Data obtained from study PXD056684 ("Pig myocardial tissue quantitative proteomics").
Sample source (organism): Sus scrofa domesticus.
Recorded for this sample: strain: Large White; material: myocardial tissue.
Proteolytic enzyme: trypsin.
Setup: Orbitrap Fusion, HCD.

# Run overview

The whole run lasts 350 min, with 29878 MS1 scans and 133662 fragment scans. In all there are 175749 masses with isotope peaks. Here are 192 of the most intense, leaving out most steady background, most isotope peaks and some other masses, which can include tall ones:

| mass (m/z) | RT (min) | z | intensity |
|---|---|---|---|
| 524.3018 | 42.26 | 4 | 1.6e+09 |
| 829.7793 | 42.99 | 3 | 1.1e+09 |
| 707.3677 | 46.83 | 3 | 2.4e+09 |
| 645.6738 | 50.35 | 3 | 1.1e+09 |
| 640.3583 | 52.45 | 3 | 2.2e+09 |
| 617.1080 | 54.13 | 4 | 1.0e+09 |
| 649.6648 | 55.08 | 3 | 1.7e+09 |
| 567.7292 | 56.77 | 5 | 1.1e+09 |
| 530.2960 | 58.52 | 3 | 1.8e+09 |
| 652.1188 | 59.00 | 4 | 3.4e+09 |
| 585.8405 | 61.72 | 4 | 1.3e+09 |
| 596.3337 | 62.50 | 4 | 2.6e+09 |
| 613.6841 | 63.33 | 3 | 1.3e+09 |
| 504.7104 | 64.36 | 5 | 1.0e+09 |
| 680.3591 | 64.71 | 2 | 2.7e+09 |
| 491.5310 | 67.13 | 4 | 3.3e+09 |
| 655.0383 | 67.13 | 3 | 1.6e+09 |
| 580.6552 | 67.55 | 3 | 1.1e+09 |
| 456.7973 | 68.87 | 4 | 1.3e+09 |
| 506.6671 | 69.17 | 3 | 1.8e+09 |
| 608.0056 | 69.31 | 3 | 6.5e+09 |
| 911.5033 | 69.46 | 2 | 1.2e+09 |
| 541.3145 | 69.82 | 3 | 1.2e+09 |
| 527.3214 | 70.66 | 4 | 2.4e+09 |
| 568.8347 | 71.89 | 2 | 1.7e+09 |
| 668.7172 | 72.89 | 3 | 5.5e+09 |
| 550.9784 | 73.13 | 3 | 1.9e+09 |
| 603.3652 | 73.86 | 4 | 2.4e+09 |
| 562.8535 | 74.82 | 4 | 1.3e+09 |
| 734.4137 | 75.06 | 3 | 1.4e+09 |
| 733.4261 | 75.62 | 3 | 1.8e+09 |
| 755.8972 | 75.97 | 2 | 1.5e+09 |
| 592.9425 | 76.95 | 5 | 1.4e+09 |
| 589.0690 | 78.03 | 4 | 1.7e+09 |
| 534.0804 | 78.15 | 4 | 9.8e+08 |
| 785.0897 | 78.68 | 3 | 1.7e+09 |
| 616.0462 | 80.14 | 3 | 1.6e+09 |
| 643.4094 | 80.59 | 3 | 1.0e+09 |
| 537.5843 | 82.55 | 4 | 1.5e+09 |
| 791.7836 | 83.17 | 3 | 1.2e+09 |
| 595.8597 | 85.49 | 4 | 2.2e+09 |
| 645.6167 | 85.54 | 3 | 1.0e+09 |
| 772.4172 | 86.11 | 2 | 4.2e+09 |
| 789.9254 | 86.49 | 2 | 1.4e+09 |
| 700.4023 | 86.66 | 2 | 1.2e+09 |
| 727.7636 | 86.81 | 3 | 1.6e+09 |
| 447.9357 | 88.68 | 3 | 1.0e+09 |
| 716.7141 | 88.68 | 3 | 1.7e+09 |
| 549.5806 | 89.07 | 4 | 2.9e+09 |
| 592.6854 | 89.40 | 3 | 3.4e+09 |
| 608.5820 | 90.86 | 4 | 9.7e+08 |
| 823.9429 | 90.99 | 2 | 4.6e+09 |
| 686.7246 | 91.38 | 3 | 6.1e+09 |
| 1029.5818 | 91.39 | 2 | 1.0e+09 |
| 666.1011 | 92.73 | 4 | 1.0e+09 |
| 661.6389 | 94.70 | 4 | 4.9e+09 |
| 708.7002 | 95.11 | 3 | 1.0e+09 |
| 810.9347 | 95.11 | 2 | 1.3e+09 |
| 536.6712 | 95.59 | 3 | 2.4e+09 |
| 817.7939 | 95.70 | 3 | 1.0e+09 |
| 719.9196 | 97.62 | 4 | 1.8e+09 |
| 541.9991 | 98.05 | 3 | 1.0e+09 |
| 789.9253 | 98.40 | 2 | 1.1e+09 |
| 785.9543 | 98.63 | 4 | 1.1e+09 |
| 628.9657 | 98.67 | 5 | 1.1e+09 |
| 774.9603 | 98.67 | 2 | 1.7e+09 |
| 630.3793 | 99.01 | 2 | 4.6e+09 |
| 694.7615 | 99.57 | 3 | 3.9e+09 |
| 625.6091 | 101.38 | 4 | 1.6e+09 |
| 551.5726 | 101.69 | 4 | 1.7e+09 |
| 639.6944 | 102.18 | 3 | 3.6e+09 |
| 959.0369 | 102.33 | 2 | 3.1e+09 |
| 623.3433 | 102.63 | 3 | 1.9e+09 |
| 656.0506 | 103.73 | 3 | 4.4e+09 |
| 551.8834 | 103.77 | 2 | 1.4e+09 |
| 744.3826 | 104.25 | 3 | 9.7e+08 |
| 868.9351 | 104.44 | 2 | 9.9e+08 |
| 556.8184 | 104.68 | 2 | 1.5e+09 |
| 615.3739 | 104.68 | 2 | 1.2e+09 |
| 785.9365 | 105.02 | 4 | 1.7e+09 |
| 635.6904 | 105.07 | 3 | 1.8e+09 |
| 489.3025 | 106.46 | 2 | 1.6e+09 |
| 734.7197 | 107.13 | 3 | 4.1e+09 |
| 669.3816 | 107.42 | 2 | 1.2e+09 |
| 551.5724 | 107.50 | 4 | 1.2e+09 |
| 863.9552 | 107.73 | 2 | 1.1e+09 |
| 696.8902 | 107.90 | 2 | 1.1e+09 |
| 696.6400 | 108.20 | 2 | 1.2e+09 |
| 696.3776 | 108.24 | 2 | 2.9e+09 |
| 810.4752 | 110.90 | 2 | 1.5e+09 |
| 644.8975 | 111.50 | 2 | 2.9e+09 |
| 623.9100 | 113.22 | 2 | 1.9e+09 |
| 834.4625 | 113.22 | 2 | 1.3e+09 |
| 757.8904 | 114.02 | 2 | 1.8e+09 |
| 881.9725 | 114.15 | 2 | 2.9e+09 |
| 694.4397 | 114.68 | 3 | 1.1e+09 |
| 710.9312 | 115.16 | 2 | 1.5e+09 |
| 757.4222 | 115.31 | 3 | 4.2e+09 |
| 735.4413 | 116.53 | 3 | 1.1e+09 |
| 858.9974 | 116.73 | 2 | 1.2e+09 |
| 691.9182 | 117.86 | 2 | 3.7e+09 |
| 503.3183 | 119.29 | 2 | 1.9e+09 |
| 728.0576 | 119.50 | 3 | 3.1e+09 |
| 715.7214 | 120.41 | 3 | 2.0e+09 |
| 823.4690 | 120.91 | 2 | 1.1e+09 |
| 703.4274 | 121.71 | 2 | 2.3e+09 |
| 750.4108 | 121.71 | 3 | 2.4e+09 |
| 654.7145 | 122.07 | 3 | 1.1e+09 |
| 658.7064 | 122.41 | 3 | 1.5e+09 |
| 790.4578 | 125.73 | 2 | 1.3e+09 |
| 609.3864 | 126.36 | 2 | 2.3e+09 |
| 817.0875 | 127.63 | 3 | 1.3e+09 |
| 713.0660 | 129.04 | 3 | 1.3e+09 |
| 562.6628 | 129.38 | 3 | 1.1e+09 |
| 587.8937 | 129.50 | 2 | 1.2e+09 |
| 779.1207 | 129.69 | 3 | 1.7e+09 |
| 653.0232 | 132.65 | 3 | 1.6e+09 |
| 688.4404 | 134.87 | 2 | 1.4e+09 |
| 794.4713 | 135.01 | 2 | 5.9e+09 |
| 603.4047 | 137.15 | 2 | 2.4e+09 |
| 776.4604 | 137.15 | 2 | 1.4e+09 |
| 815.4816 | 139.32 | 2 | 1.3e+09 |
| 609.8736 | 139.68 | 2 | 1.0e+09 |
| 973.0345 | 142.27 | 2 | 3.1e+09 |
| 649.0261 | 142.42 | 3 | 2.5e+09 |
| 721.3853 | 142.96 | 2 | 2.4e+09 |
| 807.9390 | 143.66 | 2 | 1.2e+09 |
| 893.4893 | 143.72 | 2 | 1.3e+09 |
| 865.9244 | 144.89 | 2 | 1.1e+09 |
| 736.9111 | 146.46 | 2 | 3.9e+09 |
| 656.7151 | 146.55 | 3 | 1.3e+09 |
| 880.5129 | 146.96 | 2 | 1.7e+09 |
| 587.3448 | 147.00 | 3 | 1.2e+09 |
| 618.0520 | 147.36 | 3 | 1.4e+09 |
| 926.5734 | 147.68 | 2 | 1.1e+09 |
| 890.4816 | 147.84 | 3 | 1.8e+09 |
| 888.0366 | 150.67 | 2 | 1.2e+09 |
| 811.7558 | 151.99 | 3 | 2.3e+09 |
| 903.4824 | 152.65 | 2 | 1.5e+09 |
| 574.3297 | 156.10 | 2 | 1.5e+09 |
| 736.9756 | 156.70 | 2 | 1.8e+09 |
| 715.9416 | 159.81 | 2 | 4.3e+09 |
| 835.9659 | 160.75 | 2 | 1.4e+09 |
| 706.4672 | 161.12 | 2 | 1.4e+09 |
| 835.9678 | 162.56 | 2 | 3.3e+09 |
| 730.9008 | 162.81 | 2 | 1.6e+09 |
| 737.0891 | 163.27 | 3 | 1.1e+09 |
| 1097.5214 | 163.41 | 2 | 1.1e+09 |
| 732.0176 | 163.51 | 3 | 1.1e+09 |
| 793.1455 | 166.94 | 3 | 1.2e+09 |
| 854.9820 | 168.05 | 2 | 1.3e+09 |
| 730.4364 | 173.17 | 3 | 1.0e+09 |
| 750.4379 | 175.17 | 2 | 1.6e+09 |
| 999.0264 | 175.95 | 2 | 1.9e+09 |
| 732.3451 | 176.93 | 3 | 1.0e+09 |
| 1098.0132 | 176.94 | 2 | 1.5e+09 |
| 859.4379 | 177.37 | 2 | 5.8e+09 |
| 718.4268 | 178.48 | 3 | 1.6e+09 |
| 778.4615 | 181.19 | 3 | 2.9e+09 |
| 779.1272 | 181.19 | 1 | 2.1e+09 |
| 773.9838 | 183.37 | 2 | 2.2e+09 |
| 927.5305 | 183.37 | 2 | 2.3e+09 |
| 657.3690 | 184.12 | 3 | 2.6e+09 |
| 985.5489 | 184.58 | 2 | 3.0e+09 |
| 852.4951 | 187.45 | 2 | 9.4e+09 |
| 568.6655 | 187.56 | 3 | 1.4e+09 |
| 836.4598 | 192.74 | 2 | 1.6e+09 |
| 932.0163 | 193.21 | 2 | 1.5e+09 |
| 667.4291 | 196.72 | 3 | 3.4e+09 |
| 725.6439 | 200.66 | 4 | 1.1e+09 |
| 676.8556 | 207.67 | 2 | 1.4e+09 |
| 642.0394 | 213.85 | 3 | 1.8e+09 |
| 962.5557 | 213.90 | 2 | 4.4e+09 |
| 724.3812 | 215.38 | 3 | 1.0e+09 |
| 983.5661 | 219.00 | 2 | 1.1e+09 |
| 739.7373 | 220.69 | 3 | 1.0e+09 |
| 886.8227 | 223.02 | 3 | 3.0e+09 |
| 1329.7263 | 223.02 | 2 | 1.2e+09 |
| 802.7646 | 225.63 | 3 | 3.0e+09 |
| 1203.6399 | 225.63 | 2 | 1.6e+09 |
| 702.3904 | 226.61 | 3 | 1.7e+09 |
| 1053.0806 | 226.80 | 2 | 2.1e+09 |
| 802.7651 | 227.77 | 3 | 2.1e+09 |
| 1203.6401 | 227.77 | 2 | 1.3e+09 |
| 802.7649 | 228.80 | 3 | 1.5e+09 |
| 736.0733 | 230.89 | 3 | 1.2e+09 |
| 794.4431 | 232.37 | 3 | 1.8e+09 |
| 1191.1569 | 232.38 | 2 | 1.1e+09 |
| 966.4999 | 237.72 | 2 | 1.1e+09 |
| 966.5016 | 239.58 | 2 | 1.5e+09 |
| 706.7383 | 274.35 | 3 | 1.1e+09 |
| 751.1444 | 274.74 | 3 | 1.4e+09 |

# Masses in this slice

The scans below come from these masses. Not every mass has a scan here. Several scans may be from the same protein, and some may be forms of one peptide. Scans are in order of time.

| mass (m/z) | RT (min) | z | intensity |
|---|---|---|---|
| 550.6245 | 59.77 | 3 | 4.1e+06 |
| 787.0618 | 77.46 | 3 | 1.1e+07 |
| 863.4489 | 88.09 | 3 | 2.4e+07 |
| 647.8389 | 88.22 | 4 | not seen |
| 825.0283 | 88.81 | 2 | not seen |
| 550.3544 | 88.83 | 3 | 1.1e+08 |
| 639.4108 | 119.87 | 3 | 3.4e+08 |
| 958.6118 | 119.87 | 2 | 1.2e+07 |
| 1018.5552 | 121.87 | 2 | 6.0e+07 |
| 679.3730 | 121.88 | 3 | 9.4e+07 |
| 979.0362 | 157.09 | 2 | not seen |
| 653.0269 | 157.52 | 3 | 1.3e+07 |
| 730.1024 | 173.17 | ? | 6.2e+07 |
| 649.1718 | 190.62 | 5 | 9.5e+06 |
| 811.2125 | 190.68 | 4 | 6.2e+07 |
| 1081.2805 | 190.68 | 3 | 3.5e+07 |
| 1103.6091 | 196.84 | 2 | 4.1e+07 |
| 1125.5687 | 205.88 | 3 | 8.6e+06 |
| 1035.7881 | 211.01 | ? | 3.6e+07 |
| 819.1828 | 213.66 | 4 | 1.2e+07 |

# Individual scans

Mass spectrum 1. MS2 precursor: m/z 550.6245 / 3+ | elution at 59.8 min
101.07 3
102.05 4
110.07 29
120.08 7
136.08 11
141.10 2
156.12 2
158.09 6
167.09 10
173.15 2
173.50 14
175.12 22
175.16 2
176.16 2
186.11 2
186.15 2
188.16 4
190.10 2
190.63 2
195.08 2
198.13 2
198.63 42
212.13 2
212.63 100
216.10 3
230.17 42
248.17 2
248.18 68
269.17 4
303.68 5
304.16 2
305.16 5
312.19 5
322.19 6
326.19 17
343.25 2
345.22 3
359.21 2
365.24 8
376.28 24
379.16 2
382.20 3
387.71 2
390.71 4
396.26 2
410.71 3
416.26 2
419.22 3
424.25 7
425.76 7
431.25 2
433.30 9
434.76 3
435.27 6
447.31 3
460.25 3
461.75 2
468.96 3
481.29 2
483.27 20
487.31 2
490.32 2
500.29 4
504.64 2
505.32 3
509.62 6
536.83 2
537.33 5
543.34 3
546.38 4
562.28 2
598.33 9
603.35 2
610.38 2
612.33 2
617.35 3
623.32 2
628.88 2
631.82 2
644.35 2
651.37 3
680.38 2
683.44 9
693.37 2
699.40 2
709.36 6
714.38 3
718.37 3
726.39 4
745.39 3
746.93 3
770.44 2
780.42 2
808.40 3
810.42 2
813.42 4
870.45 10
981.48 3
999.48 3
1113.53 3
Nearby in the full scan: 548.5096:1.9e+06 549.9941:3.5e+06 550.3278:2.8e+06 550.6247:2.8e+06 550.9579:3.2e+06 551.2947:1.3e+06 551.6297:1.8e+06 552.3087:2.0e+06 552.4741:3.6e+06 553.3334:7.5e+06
What each peak is:
imm(Q): 101.07
imm(E): 102.05
imm(H): 110.07
imm(F): 120.08
imm(Y): 136.08
y1-NH3: 158.09
y1: 175.12
b1++: 212.63
internal SQ: 216.10
intact tag: 230.17
b2++: 269.17
y2-NH3: 305.16
y2: 322.19
b3++: 326.19
internal SQY: 379.16
b4-NH3++: 382.20
b4++: 390.71
a1: 396.26
b5-NH3++: 410.71
b5++: 419.22
b1: 424.25
y3: 435.27
b2: 537.33
y4: 598.33
b3: 651.37
y5-NH3: 709.36
y5: 726.39
b4: 780.42
y6: 813.42
y7: 870.45
y8-H2O: 981.48
y8: 999.48
y9: 1113.53
Sequence: (+229.16)-H(+57.02)LNEGSQYLFR
P(correct): 90%
Not ruled out: none close

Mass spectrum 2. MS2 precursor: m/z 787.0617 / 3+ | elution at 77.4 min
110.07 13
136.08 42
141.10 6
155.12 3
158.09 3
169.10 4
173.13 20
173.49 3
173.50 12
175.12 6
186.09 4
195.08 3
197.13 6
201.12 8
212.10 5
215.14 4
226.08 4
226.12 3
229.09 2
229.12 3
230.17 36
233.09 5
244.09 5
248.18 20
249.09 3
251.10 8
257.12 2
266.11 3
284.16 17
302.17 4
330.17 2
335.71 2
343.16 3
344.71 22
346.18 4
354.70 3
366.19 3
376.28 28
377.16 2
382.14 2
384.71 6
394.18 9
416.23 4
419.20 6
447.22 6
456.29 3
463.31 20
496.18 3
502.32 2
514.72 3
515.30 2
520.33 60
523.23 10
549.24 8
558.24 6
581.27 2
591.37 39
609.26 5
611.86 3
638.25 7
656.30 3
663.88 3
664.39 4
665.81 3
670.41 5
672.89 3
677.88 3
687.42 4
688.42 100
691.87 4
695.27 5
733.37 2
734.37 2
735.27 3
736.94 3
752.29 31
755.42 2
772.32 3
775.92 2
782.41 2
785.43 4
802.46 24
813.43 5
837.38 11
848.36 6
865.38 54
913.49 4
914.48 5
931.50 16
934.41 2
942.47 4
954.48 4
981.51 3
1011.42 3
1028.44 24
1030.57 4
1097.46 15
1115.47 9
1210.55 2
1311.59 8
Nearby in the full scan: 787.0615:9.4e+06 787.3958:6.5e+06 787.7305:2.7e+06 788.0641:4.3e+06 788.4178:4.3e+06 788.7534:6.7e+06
What each peak is:
imm(H): 110.07
imm(Y): 136.08
internal PA-CO: 141.10
a2: 158.09
internal PA: 169.10
internal SL-CO: 173.13
b2: 186.09
internal LT-H2O: 197.13
internal SL: 201.12
internal NP: 212.10
internal LT: 215.14
internal EN-H2O: 226.08
internal PAG: 226.12
internal VE: 229.12
intact tag: 230.17
internal YS-H2O: 233.09
internal EN: 244.09
internal YS: 251.10
b3: 257.12
internal SLT-H2O: 284.16
internal SLT: 302.17
internal TVE: 330.17
y5-H2O++: 335.71
internal VEN: 343.16
y5++: 344.71
a4: 366.19
y1: 376.28
b4-NH3: 377.16
internal HED: 382.14
b4: 394.18
y2: 463.31
y3-H2O: 502.32
b10++: 514.72
y3: 520.33
b5: 523.23
b11-H2O++: 549.24
b11++: 558.24
y4: 591.37
b6: 638.25
b13-H2O++: 656.30
y5-H2O: 670.41
y5: 688.42
b7: 695.27
b8-NH3: 735.27
b8: 752.29
y6-NH3: 785.43
y6: 802.46
a9: 837.38
b9-NH3: 848.36
b9: 865.38
y7-H2O: 913.49
y7-NH3: 914.48
y7: 931.50
b10-NH3: 1011.42
b10: 1028.44
y8: 1030.57
b11-H2O: 1097.46
b11: 1115.47
b12-H2O: 1210.55
b13-H2O: 1311.59
Sequence: NAAHEDGGIYSLTVENPAGSK(+229.16)
P(correct): 99%
Not ruled out: none close

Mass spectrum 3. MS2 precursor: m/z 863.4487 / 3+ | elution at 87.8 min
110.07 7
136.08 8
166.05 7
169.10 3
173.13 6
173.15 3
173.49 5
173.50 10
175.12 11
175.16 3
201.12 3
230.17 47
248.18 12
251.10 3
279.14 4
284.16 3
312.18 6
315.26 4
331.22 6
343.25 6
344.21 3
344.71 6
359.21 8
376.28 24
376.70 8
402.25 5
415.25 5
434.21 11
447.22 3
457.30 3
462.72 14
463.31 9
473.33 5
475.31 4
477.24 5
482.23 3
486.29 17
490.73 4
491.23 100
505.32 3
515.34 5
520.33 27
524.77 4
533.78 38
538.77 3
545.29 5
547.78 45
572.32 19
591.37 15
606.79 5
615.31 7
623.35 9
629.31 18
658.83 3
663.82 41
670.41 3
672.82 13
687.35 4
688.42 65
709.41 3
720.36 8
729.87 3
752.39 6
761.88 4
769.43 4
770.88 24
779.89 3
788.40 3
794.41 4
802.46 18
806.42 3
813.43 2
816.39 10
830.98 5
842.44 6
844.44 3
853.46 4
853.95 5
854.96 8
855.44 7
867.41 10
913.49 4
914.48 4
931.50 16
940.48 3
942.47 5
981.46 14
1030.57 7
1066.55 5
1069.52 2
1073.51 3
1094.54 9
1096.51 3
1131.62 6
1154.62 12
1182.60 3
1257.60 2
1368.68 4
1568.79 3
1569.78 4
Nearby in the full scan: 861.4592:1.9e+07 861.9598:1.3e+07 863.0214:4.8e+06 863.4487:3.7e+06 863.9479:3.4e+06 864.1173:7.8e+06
Relative to scan 2, this peptide measures about 229.16 Da heavier. Shared peaks include that scan's y2, y3, y4, y5, y5++, y6, y7 and y8. Moved by the same mass: that scan's b2 to 415.25, b3 to 486.29, b4 to 623.35, b5 to 752.39, b6 to 867.41.
What each peak is:
imm(H): 110.07
imm(Y): 136.08
internal PA: 169.10
internal SL-CO: 173.13
internal SL: 201.12
intact tag: 230.17
internal YS: 251.10
b4++: 312.18
b1: 344.21
y5++: 344.71
y1: 376.28
b5++: 376.70
b2: 415.25
b6++: 434.21
b7++: 462.72
y2: 463.31
b8-H2O++: 482.23
b3: 486.29
b8++: 491.23
y3: 520.33
b9-H2O++: 538.77
b9++: 547.78
y4: 591.37
b4: 623.35
b10++: 629.31
b11-H2O++: 663.82
y5-H2O: 670.41
b11++: 672.82
y5: 688.42
b12-H2O++: 720.36
b5: 752.39
b13-H2O++: 770.88
b13++: 779.89
y6: 802.46
b6: 867.41
y7-H2O: 913.49
y7-NH3: 914.48
y7: 931.50
b8: 981.46
y8: 1030.57
a9: 1066.55
b9: 1094.54
y9: 1131.62
b10: 1257.60
Sequence: (+229.16)-NAAHEDGGIYSLTVENPAGSK(+229.16)
P(correct): 99%
Not ruled out: none close

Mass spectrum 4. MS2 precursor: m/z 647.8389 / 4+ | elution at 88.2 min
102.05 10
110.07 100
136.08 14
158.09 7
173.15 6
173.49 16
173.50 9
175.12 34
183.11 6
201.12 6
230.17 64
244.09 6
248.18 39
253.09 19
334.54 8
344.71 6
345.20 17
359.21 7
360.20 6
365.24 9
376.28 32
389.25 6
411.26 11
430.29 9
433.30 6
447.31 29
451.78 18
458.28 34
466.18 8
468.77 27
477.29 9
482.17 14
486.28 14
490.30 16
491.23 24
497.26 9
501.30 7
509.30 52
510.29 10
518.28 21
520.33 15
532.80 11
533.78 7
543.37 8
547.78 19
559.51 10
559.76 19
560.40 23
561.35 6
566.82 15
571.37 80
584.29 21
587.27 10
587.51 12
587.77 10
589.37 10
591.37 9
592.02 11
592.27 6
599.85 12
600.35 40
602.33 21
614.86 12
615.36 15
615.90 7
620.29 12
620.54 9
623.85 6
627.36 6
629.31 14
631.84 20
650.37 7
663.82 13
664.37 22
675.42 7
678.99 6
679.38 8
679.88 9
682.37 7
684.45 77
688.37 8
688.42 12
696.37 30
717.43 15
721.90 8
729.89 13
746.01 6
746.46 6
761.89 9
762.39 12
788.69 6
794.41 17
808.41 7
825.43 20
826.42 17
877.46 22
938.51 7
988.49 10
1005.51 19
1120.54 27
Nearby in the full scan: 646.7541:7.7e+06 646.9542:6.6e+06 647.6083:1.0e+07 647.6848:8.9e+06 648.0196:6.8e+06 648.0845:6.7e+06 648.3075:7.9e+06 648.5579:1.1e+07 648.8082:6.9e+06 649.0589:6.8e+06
Same neutral mass as scan 3, in a different charge state and at about the same time. Shared peaks include that scan's b8++, b9++, b10++, y1, y3, y4, y5 and y5++.
What each peak is:
imm(E): 102.05
imm(H): 110.07
imm(Y): 136.08
intact tag: 230.17
y5++: 344.71
y1: 376.28
b3: 486.28
b8++: 491.23
y3: 520.33
b9++: 547.78
y4: 591.37
b10++: 629.31
b11-H2O++: 663.82
y5: 688.42
Sequence: (+229.16)-NAAHEDGGIYSLTVENPAGSK(+229.16)
P(correct): 90%
Not ruled out: none close

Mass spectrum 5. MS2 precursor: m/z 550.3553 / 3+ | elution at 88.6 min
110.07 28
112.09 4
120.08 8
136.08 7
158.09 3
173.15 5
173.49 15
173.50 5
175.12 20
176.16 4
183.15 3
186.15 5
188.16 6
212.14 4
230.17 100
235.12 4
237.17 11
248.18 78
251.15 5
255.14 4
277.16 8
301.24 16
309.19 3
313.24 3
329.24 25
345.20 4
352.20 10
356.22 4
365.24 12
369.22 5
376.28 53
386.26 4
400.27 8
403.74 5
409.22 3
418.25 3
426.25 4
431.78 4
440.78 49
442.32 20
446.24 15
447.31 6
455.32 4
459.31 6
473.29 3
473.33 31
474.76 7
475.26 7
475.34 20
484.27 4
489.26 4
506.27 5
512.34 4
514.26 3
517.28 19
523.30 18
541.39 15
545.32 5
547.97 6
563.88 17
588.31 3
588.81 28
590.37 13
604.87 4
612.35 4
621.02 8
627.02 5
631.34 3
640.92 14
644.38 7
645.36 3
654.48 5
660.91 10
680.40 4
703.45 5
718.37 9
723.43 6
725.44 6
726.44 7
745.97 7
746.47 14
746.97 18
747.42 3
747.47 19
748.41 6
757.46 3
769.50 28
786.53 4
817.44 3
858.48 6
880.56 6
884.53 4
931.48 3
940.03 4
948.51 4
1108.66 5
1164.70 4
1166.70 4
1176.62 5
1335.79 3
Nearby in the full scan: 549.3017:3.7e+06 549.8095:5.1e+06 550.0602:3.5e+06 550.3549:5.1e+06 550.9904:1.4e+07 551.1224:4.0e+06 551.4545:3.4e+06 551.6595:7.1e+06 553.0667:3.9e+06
What each peak is:
imm(R-NH3): 112.09
y1-NH3: 158.09
y1: 175.12
intact tag: 230.17
y2-NH3: 255.14
a1: 301.24
b1: 329.24
y3-NH3: 352.20
y3: 369.22
y4-NH3: 409.22
y4: 426.25
y6++: 440.78
b2: 442.32
y5-NH3: 506.27
internal K(+229.16)PG: 512.34
y5: 523.30
b3: 541.39
b6++: 563.88
b8++: 640.92
b4: 654.48
y10++: 660.91
b5: 769.50
y6: 880.56
y8: 1108.66
Sequence: (+229.16)-VLVLDK(+229.16)PGPPR
P(correct): 99%
Not ruled out: none close
Likely interfering peptide: (+229.16)-DRFSVNLDVK(+229.16) (3+, m/z 550.99): y1 376.28, y2 475.34, y3 590.37, y4 703.45, b6 948.51, b8 1176.62

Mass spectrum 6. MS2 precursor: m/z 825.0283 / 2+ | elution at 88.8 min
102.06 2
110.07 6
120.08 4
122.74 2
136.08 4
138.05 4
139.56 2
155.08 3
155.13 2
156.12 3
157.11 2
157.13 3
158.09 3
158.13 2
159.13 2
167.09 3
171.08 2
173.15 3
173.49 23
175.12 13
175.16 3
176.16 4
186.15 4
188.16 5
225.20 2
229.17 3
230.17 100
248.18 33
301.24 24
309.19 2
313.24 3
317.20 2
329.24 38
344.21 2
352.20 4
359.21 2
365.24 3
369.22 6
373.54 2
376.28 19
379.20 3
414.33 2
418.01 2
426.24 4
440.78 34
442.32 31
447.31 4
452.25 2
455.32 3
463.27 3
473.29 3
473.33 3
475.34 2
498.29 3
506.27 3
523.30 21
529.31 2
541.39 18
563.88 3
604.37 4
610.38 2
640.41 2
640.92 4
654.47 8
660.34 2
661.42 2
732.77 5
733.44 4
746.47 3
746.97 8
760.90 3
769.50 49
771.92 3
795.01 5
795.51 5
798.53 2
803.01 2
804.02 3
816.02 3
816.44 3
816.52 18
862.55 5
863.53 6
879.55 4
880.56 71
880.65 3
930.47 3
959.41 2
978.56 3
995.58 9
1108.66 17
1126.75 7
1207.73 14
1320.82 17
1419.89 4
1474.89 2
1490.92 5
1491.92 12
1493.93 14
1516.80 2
Same neutral mass as scan 5, at another charge and at about the same time. Shared peaks include scan 5's b8++, y1, y3, y4, y5, y6, y6++ and y8.
What each peak is:
internal PG: 155.08
y1-H2O: 157.11
y1-NH3: 158.09
y1: 175.12
intact tag: 230.17
a1: 301.24
b1: 329.24
y3-NH3: 352.20
y3: 369.22
a2: 414.33
y4: 426.24
y6++: 440.78
b2: 442.32
internal K(+229.16)P: 455.32
internal DK(+229.16): 473.29
y7++: 498.29
y5-NH3: 506.27
y5: 523.30
b3: 541.39
b6++: 563.88
y9++: 604.37
b8++: 640.92
b4: 654.47
b5: 769.50
precursor-H2O++: 816.02
precursor-NH3++: 816.52
y6-NH3: 863.53
y6: 880.56
y7-NH3: 978.56
y7: 995.58
y8: 1108.66
b6: 1126.75
y9: 1207.73
y10: 1320.82
Sequence: (+229.16)-VLVLDK(+229.16)PGPPR
P(correct): 99%
Not ruled out: none close

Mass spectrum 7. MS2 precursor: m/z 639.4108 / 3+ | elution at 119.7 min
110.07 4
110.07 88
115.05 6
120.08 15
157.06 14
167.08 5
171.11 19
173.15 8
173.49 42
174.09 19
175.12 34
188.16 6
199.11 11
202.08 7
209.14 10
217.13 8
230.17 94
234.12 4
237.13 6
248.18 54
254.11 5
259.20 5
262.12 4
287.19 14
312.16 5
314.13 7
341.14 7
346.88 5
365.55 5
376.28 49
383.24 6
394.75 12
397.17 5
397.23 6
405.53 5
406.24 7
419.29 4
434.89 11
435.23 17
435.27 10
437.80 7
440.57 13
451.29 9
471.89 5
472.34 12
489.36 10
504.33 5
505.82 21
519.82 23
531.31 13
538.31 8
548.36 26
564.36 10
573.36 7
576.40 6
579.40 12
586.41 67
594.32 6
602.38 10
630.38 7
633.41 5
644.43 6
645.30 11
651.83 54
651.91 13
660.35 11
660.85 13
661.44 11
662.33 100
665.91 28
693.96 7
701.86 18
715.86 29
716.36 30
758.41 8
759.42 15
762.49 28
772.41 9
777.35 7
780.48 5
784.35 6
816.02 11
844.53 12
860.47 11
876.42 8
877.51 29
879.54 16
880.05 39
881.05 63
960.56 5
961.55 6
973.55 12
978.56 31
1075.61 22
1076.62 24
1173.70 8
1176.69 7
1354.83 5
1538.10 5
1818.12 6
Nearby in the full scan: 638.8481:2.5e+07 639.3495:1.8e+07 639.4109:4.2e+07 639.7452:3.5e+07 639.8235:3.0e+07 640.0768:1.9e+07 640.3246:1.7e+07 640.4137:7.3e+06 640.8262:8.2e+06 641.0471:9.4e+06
What each peak is:
imm(F): 120.08
intact tag: 230.17
a1: 259.20
b1: 287.19
y1: 376.28
y4++: 472.34
y2: 489.36
b3: 531.31
y6++: 579.40
y3: 586.41
a4: 602.38
b4: 630.38
precursor-H2O+++: 633.41
b8++: 665.91
b5: 759.42
b6: 860.47
b7: 973.55
Sequence: (+229.16)-GPFVETLK(+229.16)PIK(+229.16)
P(correct): 99%
Not ruled out: none close

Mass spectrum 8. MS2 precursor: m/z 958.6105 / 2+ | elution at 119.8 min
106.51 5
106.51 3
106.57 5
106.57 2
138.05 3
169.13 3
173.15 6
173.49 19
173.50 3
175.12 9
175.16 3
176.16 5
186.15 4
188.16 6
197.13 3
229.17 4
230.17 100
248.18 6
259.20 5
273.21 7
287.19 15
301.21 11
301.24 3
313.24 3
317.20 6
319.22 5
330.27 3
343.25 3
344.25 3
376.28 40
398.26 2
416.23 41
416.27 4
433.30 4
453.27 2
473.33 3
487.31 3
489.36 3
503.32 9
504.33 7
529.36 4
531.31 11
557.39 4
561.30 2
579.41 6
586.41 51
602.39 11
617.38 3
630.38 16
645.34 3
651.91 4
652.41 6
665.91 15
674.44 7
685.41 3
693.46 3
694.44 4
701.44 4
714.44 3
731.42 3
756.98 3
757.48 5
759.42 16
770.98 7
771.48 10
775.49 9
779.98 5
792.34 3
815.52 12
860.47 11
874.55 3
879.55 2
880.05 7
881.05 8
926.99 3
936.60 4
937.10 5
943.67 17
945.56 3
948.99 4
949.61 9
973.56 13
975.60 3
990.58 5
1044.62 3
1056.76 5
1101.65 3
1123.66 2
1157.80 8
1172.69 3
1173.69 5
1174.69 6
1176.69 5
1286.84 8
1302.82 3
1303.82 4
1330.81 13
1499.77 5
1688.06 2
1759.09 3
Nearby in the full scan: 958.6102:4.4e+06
The same neutral mass as scan 7, in a different charge state and at about the same time. The peaks in common include scan 7's b5, b6, b7, b8++, y1, y2, y3 and y6++.
What each peak is:
intact tag: 230.17
a1: 259.20
b1: 287.19
y1: 376.28
y2: 489.36
a3: 503.32
b3: 531.31
y6++: 579.41
y3: 586.41
a4: 602.39
b4: 630.38
b8++: 665.91
y8++: 693.46
internal ETLK(+229.16): 701.44
b9++: 714.44
a5: 731.42
b5: 759.42
b10++: 770.98
b10++ 13C: 771.48
y10++: 815.52
b6: 860.47
y4: 943.67
a7: 945.56
precursor-H2O++: 949.61
b7: 973.56
y5: 1056.76
y6: 1157.80
y7: 1286.84
a8: 1302.82
a8 13C: 1303.82
b8: 1330.81
Sequence: (+229.16)-GPFVETLK(+229.16)PIK(+229.16)
P(correct): 99%
Not ruled out: none close

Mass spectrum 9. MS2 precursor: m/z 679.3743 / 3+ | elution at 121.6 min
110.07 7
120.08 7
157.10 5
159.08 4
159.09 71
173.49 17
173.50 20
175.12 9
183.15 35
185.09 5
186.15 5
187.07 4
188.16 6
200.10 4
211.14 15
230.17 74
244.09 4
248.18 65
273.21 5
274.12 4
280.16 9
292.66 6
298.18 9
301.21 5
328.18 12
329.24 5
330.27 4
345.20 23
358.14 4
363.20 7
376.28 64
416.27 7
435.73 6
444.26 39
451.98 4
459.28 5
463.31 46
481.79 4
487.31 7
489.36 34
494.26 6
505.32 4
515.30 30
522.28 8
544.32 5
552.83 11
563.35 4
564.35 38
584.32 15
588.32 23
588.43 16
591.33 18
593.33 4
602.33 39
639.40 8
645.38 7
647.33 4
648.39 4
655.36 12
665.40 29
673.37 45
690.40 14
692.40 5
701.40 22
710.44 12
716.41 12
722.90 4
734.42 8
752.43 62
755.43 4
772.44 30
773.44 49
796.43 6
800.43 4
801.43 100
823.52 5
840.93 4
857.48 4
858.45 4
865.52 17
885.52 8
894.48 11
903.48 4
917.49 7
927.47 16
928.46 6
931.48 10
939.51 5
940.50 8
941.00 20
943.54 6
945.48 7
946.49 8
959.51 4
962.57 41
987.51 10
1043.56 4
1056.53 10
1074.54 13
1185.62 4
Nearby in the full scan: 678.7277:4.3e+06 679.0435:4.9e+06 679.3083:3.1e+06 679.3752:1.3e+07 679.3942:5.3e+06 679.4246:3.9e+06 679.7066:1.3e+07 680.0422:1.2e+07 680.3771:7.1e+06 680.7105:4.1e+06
What each peak is:
internal SP-CO: 157.10
imm(W): 159.09
internal PL-CO: 183.15
internal SP: 185.09
internal AQ: 200.10
internal PL: 211.14
intact tag: 230.17
internal WS: 274.12
internal SPL-H2O: 280.16
internal SPL: 298.18
b1: 345.20
y1: 376.28
a2: 416.27
b2: 444.26
y2: 463.31
y7++: 481.79
a3: 487.31
b3: 515.30
y3: 564.35
b4-H2O: 584.32
b4: 602.33
a5: 645.38
b5-H2O: 655.36
y4: 665.40
b5: 673.37
y5-H2O: 734.42
y5: 752.43
a6: 773.44
b6: 801.43
y6: 865.52
a7: 959.51
y7: 962.57
b7: 987.51
b8-H2O: 1056.53
b8: 1074.54
Sequence: (+229.16)-DVASAQWSPLSTTSK(+229.16)
P(correct): 99%
Not ruled out: none close

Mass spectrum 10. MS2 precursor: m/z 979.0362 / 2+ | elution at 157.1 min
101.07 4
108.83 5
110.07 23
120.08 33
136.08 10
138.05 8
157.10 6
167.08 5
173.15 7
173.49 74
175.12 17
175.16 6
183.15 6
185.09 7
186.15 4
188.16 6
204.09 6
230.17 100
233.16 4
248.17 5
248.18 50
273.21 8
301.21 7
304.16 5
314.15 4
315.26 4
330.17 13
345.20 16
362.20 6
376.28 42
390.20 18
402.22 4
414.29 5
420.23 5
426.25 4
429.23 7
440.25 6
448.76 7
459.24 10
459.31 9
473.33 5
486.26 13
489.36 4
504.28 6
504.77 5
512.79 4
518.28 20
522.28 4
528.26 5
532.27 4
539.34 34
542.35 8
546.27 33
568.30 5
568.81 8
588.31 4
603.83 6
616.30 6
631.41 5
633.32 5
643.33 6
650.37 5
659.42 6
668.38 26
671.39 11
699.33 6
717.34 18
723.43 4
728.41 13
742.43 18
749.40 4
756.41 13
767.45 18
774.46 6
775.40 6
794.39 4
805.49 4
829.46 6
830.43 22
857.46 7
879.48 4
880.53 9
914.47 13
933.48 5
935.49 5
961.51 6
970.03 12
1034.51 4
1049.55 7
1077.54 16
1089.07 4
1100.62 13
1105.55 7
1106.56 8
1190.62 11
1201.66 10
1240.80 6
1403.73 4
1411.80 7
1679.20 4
What each peak is:
imm(Y): 136.08
intact tag: 230.17
b1: 345.20
y1: 376.28
b2: 402.22
b3: 459.24
a4: 518.28
b4-H2O: 528.26
internal PITGY: 532.27
y2: 539.34
b4: 546.27
b5: 643.33
y3-H2O: 650.37
y3: 668.38
a6: 728.41
b6: 756.41
y4: 767.45
a7: 829.46
b7: 857.46
y5: 880.53
b8: 914.47
precursor-H2O++: 970.03
a9: 1049.55
b9: 1077.54
y7: 1100.62
b10: 1190.62
y8: 1201.66
y10: 1411.80
Sequence: (+229.16)-DGGSPITGYLVEYK(+229.16)
P(correct): 99%
Not ruled out: none close

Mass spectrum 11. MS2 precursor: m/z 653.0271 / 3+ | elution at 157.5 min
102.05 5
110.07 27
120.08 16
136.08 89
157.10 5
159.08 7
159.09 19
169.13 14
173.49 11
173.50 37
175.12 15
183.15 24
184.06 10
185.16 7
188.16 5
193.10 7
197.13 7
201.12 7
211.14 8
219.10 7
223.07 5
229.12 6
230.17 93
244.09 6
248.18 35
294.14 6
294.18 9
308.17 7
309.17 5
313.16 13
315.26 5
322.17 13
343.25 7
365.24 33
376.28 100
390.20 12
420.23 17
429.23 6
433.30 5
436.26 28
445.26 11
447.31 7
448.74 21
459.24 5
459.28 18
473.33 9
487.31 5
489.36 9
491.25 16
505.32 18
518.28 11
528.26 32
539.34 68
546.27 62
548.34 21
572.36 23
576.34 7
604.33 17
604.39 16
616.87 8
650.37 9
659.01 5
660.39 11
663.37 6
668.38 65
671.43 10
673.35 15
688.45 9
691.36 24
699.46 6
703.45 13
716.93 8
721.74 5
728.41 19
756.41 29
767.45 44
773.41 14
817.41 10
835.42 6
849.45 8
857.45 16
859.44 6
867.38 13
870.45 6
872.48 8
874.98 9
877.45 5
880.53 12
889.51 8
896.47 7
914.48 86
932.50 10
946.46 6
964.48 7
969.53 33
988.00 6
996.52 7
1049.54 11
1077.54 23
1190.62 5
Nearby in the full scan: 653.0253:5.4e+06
The same neutral mass as scan 10, in a different charge state and at about the same time. The peaks in common include scan 10's b8, b9, b10, y1, y2, y3, y4 and y5.
What each peak is:
imm(E): 102.05
imm(Y): 136.08
intact tag: 230.17
y1: 376.28
b3: 459.24
a4: 518.28
b4-H2O: 528.26
y2: 539.34
b4: 546.27
y3-H2O: 650.37
y3: 668.38
a6: 728.41
b6: 756.41
y4: 767.45
b7: 857.45
y5: 880.53
b8-H2O: 896.47
b8: 914.48
a9: 1049.54
b9: 1077.54
b10: 1190.62
Sequence: (+229.16)-DGGSPITGYLVEYK(+229.16)
P(correct): 99%
Not ruled out: none close

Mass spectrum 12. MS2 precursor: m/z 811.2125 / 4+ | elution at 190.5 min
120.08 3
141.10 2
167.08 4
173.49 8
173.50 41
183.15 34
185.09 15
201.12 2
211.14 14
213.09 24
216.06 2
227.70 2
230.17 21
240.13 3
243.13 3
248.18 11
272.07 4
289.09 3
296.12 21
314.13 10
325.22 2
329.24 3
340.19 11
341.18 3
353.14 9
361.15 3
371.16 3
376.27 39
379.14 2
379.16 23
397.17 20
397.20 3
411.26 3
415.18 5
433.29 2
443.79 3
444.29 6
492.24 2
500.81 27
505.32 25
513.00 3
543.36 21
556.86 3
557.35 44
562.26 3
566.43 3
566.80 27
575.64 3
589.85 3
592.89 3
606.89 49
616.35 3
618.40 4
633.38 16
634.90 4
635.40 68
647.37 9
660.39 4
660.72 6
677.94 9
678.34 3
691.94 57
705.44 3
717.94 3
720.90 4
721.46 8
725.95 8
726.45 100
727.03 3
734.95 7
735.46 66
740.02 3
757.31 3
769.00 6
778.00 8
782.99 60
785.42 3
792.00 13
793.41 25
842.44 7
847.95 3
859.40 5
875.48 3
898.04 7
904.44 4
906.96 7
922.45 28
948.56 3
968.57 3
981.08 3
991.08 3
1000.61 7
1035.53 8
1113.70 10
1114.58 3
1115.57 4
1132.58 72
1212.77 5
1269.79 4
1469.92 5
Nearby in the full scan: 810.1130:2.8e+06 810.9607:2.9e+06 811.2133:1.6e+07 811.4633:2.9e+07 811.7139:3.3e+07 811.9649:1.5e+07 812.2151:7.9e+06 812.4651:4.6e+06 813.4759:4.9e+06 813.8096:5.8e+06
What each peak is:
internal LP-CO: 183.15
internal PD-CO: 185.09
internal LS: 201.12
internal LP: 211.14
internal PD: 213.09
intact tag: 230.17
internal IE: 243.13
internal C(+57.02)Q: 289.09
internal PDT-H2O: 296.12
internal PDT: 314.13
b1: 329.24
internal PIE: 340.19
y1: 376.27
internal LSLP: 411.26
internal PDTT: 415.18
b4++: 443.79
b5++: 500.81
y2: 505.32
b6++: 557.35
y7++: 566.80
b7++: 606.89
y3-NH3: 616.35
y3: 633.38
b8++: 635.40
b9++: 691.94
b10-H2O++: 726.45
b10++: 735.46
internal PIEC(+57.02)QE: 757.31
b11-H2O++: 782.99
b11++: 792.00
y4: 793.41
b13++: 898.04
y5-H2O: 904.44
y5: 922.45
b14++: 948.56
b5: 1000.61
y6: 1035.53
b6: 1113.70
y7-H2O: 1114.58
y7-NH3: 1115.57
y7: 1132.58
b7: 1212.77
b8: 1269.79
b10: 1469.92
Sequence: (+229.16)-VK(+229.16)AENIVGLSLPDTTIPIEC(+57.02)QEK(+229.16)
P(correct): 99%
Not ruled out: none close

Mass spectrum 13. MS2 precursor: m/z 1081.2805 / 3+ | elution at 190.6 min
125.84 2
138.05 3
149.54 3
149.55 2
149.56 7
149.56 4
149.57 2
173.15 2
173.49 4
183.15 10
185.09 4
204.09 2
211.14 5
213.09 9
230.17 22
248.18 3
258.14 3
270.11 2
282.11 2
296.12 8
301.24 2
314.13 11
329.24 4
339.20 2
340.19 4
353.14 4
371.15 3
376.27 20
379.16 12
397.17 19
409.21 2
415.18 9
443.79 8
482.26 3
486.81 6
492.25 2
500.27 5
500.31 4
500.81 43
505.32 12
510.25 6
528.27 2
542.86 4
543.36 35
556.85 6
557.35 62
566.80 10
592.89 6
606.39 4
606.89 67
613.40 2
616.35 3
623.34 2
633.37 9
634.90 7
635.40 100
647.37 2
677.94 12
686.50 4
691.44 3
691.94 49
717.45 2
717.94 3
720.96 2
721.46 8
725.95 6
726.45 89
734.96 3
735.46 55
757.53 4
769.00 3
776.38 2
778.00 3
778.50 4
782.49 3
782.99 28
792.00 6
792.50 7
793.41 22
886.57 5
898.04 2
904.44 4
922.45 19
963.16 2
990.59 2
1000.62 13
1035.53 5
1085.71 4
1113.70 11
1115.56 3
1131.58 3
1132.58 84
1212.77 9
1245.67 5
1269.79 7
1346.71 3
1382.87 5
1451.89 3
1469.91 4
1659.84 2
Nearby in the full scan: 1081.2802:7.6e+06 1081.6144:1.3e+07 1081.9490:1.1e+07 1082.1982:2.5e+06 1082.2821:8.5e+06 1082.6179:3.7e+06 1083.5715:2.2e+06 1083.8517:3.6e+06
Same neutral mass as scan 12, at another charge and at about the same time. Shared peaks include scan 12's y1, y2, y3, y4, y5, y6, y7 and y7++.
What each peak is:
internal LP-CO: 183.15
internal PD-CO: 185.09
internal LP: 211.14
internal PD: 213.09
intact tag: 230.17
internal GLS: 258.14
internal PDT-H2O: 296.12
a1: 301.24
internal PDT: 314.13
b1: 329.24
internal PIE: 340.19
y1: 376.27
internal PDTT: 415.18
b4++: 443.79
b5++: 500.81
y2: 505.32
internal PDTTI: 528.27
b6++: 557.35
y7++: 566.80
b7++: 606.89
y3-NH3: 616.35
y8++: 623.34
y3: 633.37
b8++: 635.40
b2: 686.50
b9++: 691.94
b10-H2O++: 726.45
b10++: 735.46
b3: 757.53
y4-NH3: 776.38
b11-H2O++: 782.99
b11++: 792.00
b11++ 13C: 792.50
y4: 793.41
b4: 886.57
b13++: 898.04
y5-H2O: 904.44
y5: 922.45
b5: 1000.62
y6: 1035.53
a6: 1085.71
b6: 1113.70
y7-NH3: 1115.56
y7: 1132.58
b7: 1212.77
y8: 1245.67
b8: 1269.79
y9: 1346.71
b9: 1382.87
b10-H2O: 1451.89
b10: 1469.91
y12: 1659.84
Sequence: (+229.16)-VK(+229.16)AENIVGLSLPDTTIPIEC(+57.02)QEK(+229.16)
P(correct): 99%
Not ruled out: none close

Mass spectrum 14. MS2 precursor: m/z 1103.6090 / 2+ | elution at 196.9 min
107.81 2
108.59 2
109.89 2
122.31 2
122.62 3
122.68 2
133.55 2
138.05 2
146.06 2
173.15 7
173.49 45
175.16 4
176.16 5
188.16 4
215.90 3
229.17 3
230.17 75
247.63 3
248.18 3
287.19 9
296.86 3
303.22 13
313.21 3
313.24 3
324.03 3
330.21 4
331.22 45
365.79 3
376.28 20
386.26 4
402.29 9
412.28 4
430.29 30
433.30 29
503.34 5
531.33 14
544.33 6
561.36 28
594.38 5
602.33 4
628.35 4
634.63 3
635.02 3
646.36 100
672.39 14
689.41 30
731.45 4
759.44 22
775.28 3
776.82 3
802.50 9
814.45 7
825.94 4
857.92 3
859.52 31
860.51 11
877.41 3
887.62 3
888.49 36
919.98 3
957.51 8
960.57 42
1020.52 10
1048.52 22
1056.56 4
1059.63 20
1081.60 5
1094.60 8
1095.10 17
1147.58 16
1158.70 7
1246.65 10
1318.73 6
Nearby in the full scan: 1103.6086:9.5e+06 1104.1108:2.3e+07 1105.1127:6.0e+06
What each peak is:
intact tag: 230.17
a1: 303.22
b1: 331.22
y1: 376.28
a2: 402.29
b2-H2O: 412.28
b2: 430.29
y2: 433.30
a3: 503.34
b3: 531.33
y3-NH3: 544.33
y3: 561.36
b4-H2O: 628.35
b4: 646.36
y4-NH3: 672.39
y4: 689.41
a5: 731.45
b5: 759.44
y5: 802.50
y6: 859.52
b6: 888.49
y7: 960.57
a7: 1020.52
b7: 1048.52
y8: 1059.63
precursor-H2O++: 1094.60
precursor-NH3++: 1095.10
b8: 1147.58
y9: 1158.70
b9: 1246.65
y10: 1318.73
Sequence: (+229.16)-TVTDLEC(+57.02)VVTGLQQGK(+229.16)
P(correct): 99%
Not ruled out: none close

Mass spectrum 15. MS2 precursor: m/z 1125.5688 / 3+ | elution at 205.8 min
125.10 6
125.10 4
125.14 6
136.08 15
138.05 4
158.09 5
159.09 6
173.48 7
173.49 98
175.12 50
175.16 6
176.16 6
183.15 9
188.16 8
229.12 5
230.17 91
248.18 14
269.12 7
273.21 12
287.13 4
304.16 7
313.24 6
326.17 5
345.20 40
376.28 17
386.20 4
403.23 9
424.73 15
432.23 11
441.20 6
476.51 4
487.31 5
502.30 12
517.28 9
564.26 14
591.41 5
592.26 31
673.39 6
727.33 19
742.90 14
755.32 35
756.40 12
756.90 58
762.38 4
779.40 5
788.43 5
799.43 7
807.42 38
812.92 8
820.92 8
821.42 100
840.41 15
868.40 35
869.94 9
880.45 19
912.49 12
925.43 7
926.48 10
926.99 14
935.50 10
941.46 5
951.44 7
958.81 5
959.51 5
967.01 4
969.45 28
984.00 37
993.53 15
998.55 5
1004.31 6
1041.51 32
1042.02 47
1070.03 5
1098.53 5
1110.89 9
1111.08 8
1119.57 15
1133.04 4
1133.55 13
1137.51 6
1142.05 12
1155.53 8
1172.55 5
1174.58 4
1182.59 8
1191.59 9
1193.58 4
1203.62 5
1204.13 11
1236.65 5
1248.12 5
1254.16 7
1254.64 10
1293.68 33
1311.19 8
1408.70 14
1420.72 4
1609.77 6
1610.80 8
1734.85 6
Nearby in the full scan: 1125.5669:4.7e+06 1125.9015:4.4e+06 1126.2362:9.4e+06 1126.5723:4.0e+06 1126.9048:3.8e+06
What each peak is:
imm(Y): 136.08
y1-NH3: 158.09
imm(W): 159.09
y1: 175.12
internal LD: 229.12
intact tag: 230.17
y2-NH3: 287.13
y2: 304.16
internal PLD: 326.17
b1: 345.20
y3-NH3: 386.20
y3: 403.23
b2: 432.23
internal PLDD: 441.20
internal K(+229.16)E: 487.31
y4: 502.30
a3: 564.26
b3: 592.26
internal WK(+229.16)E: 673.39
a4: 727.33
b4: 755.32
b8++: 756.90
y14++: 762.38
y6: 779.40
b9++: 821.42
a5: 840.41
b5: 868.40
b10++: 869.94
y7: 880.45
b11++: 926.48
b11++ 13C: 926.99
a6: 941.46
b6-H2O: 951.44
b6: 969.45
b12++: 984.00
y8: 993.53
b13++: 1041.51
b13++ 13C: 1042.02
b14++: 1070.03
b15++: 1098.53
precursor-H2O+++: 1119.57
b16-H2O++: 1133.04
b16-NH3++: 1133.55
b7-H2O: 1137.51
b16++: 1142.05
b7: 1155.53
b17-H2O++: 1182.59
b17++: 1191.59
y19++: 1203.62
y19++ 13C: 1204.13
y11: 1236.65
b18++: 1248.12
y20++: 1254.16
y12: 1293.68
y13: 1408.70
Sequence: (+229.16)-DSC(+57.02)YLTWK(+229.16)EPLDDGGSVITNYVVER
P(correct): 99%
Not ruled out: none close

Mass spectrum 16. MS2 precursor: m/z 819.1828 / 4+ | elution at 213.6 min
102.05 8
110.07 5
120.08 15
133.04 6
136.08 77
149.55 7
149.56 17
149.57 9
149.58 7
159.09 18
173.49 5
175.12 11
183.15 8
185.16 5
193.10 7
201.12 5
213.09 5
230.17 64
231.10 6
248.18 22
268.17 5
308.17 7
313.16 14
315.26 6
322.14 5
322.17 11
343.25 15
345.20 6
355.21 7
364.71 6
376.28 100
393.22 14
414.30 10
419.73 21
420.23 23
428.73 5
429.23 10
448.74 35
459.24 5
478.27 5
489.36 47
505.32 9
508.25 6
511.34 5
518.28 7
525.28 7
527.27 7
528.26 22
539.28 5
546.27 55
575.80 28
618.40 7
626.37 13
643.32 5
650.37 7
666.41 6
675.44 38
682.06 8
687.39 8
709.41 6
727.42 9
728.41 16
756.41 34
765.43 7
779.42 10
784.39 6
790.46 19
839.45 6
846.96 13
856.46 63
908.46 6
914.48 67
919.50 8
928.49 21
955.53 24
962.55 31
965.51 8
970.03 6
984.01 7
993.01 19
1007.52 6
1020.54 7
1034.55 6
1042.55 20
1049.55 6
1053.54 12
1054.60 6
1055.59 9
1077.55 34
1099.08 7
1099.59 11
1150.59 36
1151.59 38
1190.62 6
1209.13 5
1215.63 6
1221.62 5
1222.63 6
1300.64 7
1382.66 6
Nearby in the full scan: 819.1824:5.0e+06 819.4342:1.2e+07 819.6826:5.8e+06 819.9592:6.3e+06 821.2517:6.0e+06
Relative to scan 11, the neutral mass is about 1316.64 Da heavier. Shared peaks include that scan's b3, b4, b6, b8, b9, b10 and y1.
What each peak is:
imm(E): 102.05
imm(Y): 136.08
imm(W): 159.09
internal TE-H2O: 213.09
intact tag: 230.17
internal TE: 231.10
internal TGY: 322.14
b1: 345.20
y1: 376.28
b3: 459.24
y2: 489.36
a4: 518.28
b4-H2O: 528.26
b4: 546.27
b5: 643.32
internal EYK(+229.16): 650.37
y3: 675.44
a6: 728.41
b6: 756.41
internal EYK(+229.16)E: 779.42
y4: 790.46
b7-H2O: 839.45
y10++: 846.96
b8: 914.48
y11++: 928.49
b14++: 970.03
y12-H2O++: 984.01
y12++: 993.01
b15++: 1034.55
y13++: 1042.55
a9: 1049.55
b9: 1077.55
b10: 1190.62
y16++: 1209.13
Sequence: (+229.16)-DGGSPITGYLVEYK(+229.16)EEGTEDWIK(+229.16)
P(correct): 99%
Not ruled out: none close

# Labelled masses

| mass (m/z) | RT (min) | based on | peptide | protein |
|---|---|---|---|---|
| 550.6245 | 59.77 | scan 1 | (+229.16)-H(+57.02)LNEGSQYLFR | Titin (A0A8D1CN76) |
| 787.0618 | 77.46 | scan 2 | NAAHEDGGIYSLTVENPAGSK(+229.16) | Titin (A0A8D1CN76) |
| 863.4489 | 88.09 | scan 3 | (+229.16)-NAAHEDGGIYSLTVENPAGSK(+229.16) | Titin (A0A8D1CN76) |
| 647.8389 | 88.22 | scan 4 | (+229.16)-NAAHEDGGIYSLTVENPAGSK(+229.16) | Titin (A0A8D1CN76) |
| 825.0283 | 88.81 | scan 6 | (+229.16)-VLVLDK(+229.16)PGPPR | Titin (A0A8D1CN76) |
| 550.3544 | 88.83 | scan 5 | (+229.16)-VLVLDK(+229.16)PGPPR | Titin (A0A8D1CN76) |
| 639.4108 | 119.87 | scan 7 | (+229.16)-GPFVETLK(+229.16)PIK(+229.16) | Titin (A0A8D1CN76) |
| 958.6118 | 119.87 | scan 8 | (+229.16)-GPFVETLK(+229.16)PIK(+229.16) | Titin (A0A8D1CN76) |
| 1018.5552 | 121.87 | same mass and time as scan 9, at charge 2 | (+229.16)-DVASAQWSPLSTTSK(+229.16) | Titin (A0A8D1CN76) |
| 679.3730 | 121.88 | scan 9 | (+229.16)-DVASAQWSPLSTTSK(+229.16) | Titin (A0A8D1CN76) |
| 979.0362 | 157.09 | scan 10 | (+229.16)-DGGSPITGYLVEYK(+229.16) | Titin (A0A8D1CN76) |
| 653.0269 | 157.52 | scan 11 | (+229.16)-DGGSPITGYLVEYK(+229.16) | Titin (A0A8D1CN76) |
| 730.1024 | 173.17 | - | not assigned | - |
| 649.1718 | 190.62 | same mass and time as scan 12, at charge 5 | (+229.16)-VK(+229.16)AENIVGLSLPDTTIPIEC(+57.02)QEK(+229.16) | Titin (A0A8D1CN76) |
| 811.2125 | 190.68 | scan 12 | (+229.16)-VK(+229.16)AENIVGLSLPDTTIPIEC(+57.02)QEK(+229.16) | Titin (A0A8D1CN76) |
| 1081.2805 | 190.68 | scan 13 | (+229.16)-VK(+229.16)AENIVGLSLPDTTIPIEC(+57.02)QEK(+229.16) | Titin (A0A8D1CN76) |
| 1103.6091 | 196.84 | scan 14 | (+229.16)-TVTDLEC(+57.02)VVTGLQQGK(+229.16) | Titin (A0A8D1CN76) |
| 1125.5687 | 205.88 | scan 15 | (+229.16)-DSC(+57.02)YLTWK(+229.16)EPLDDGGSVITNYVVER | Titin (A0A8D1CN76) |
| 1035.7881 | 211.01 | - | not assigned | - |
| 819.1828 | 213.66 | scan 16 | (+229.16)-DGGSPITGYLVEYK(+229.16)EEGTEDWIK(+229.16) | Titin (A0A8D1CN76) |

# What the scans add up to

- Scans 1, 2, 3, 4, 5, 6, 7, 8, 9, 10, 11, 12, 13, 14, 15 and 16: 10 peptides of Titin (A0A8D1CN76). These scans cover residues 10875-10895, 10901-10911, 10921-10945, 10947-10961, 10969-10979, 10989-10999, 11033-11055, 11058-11073 and 11079-11101 of its 27023 residues.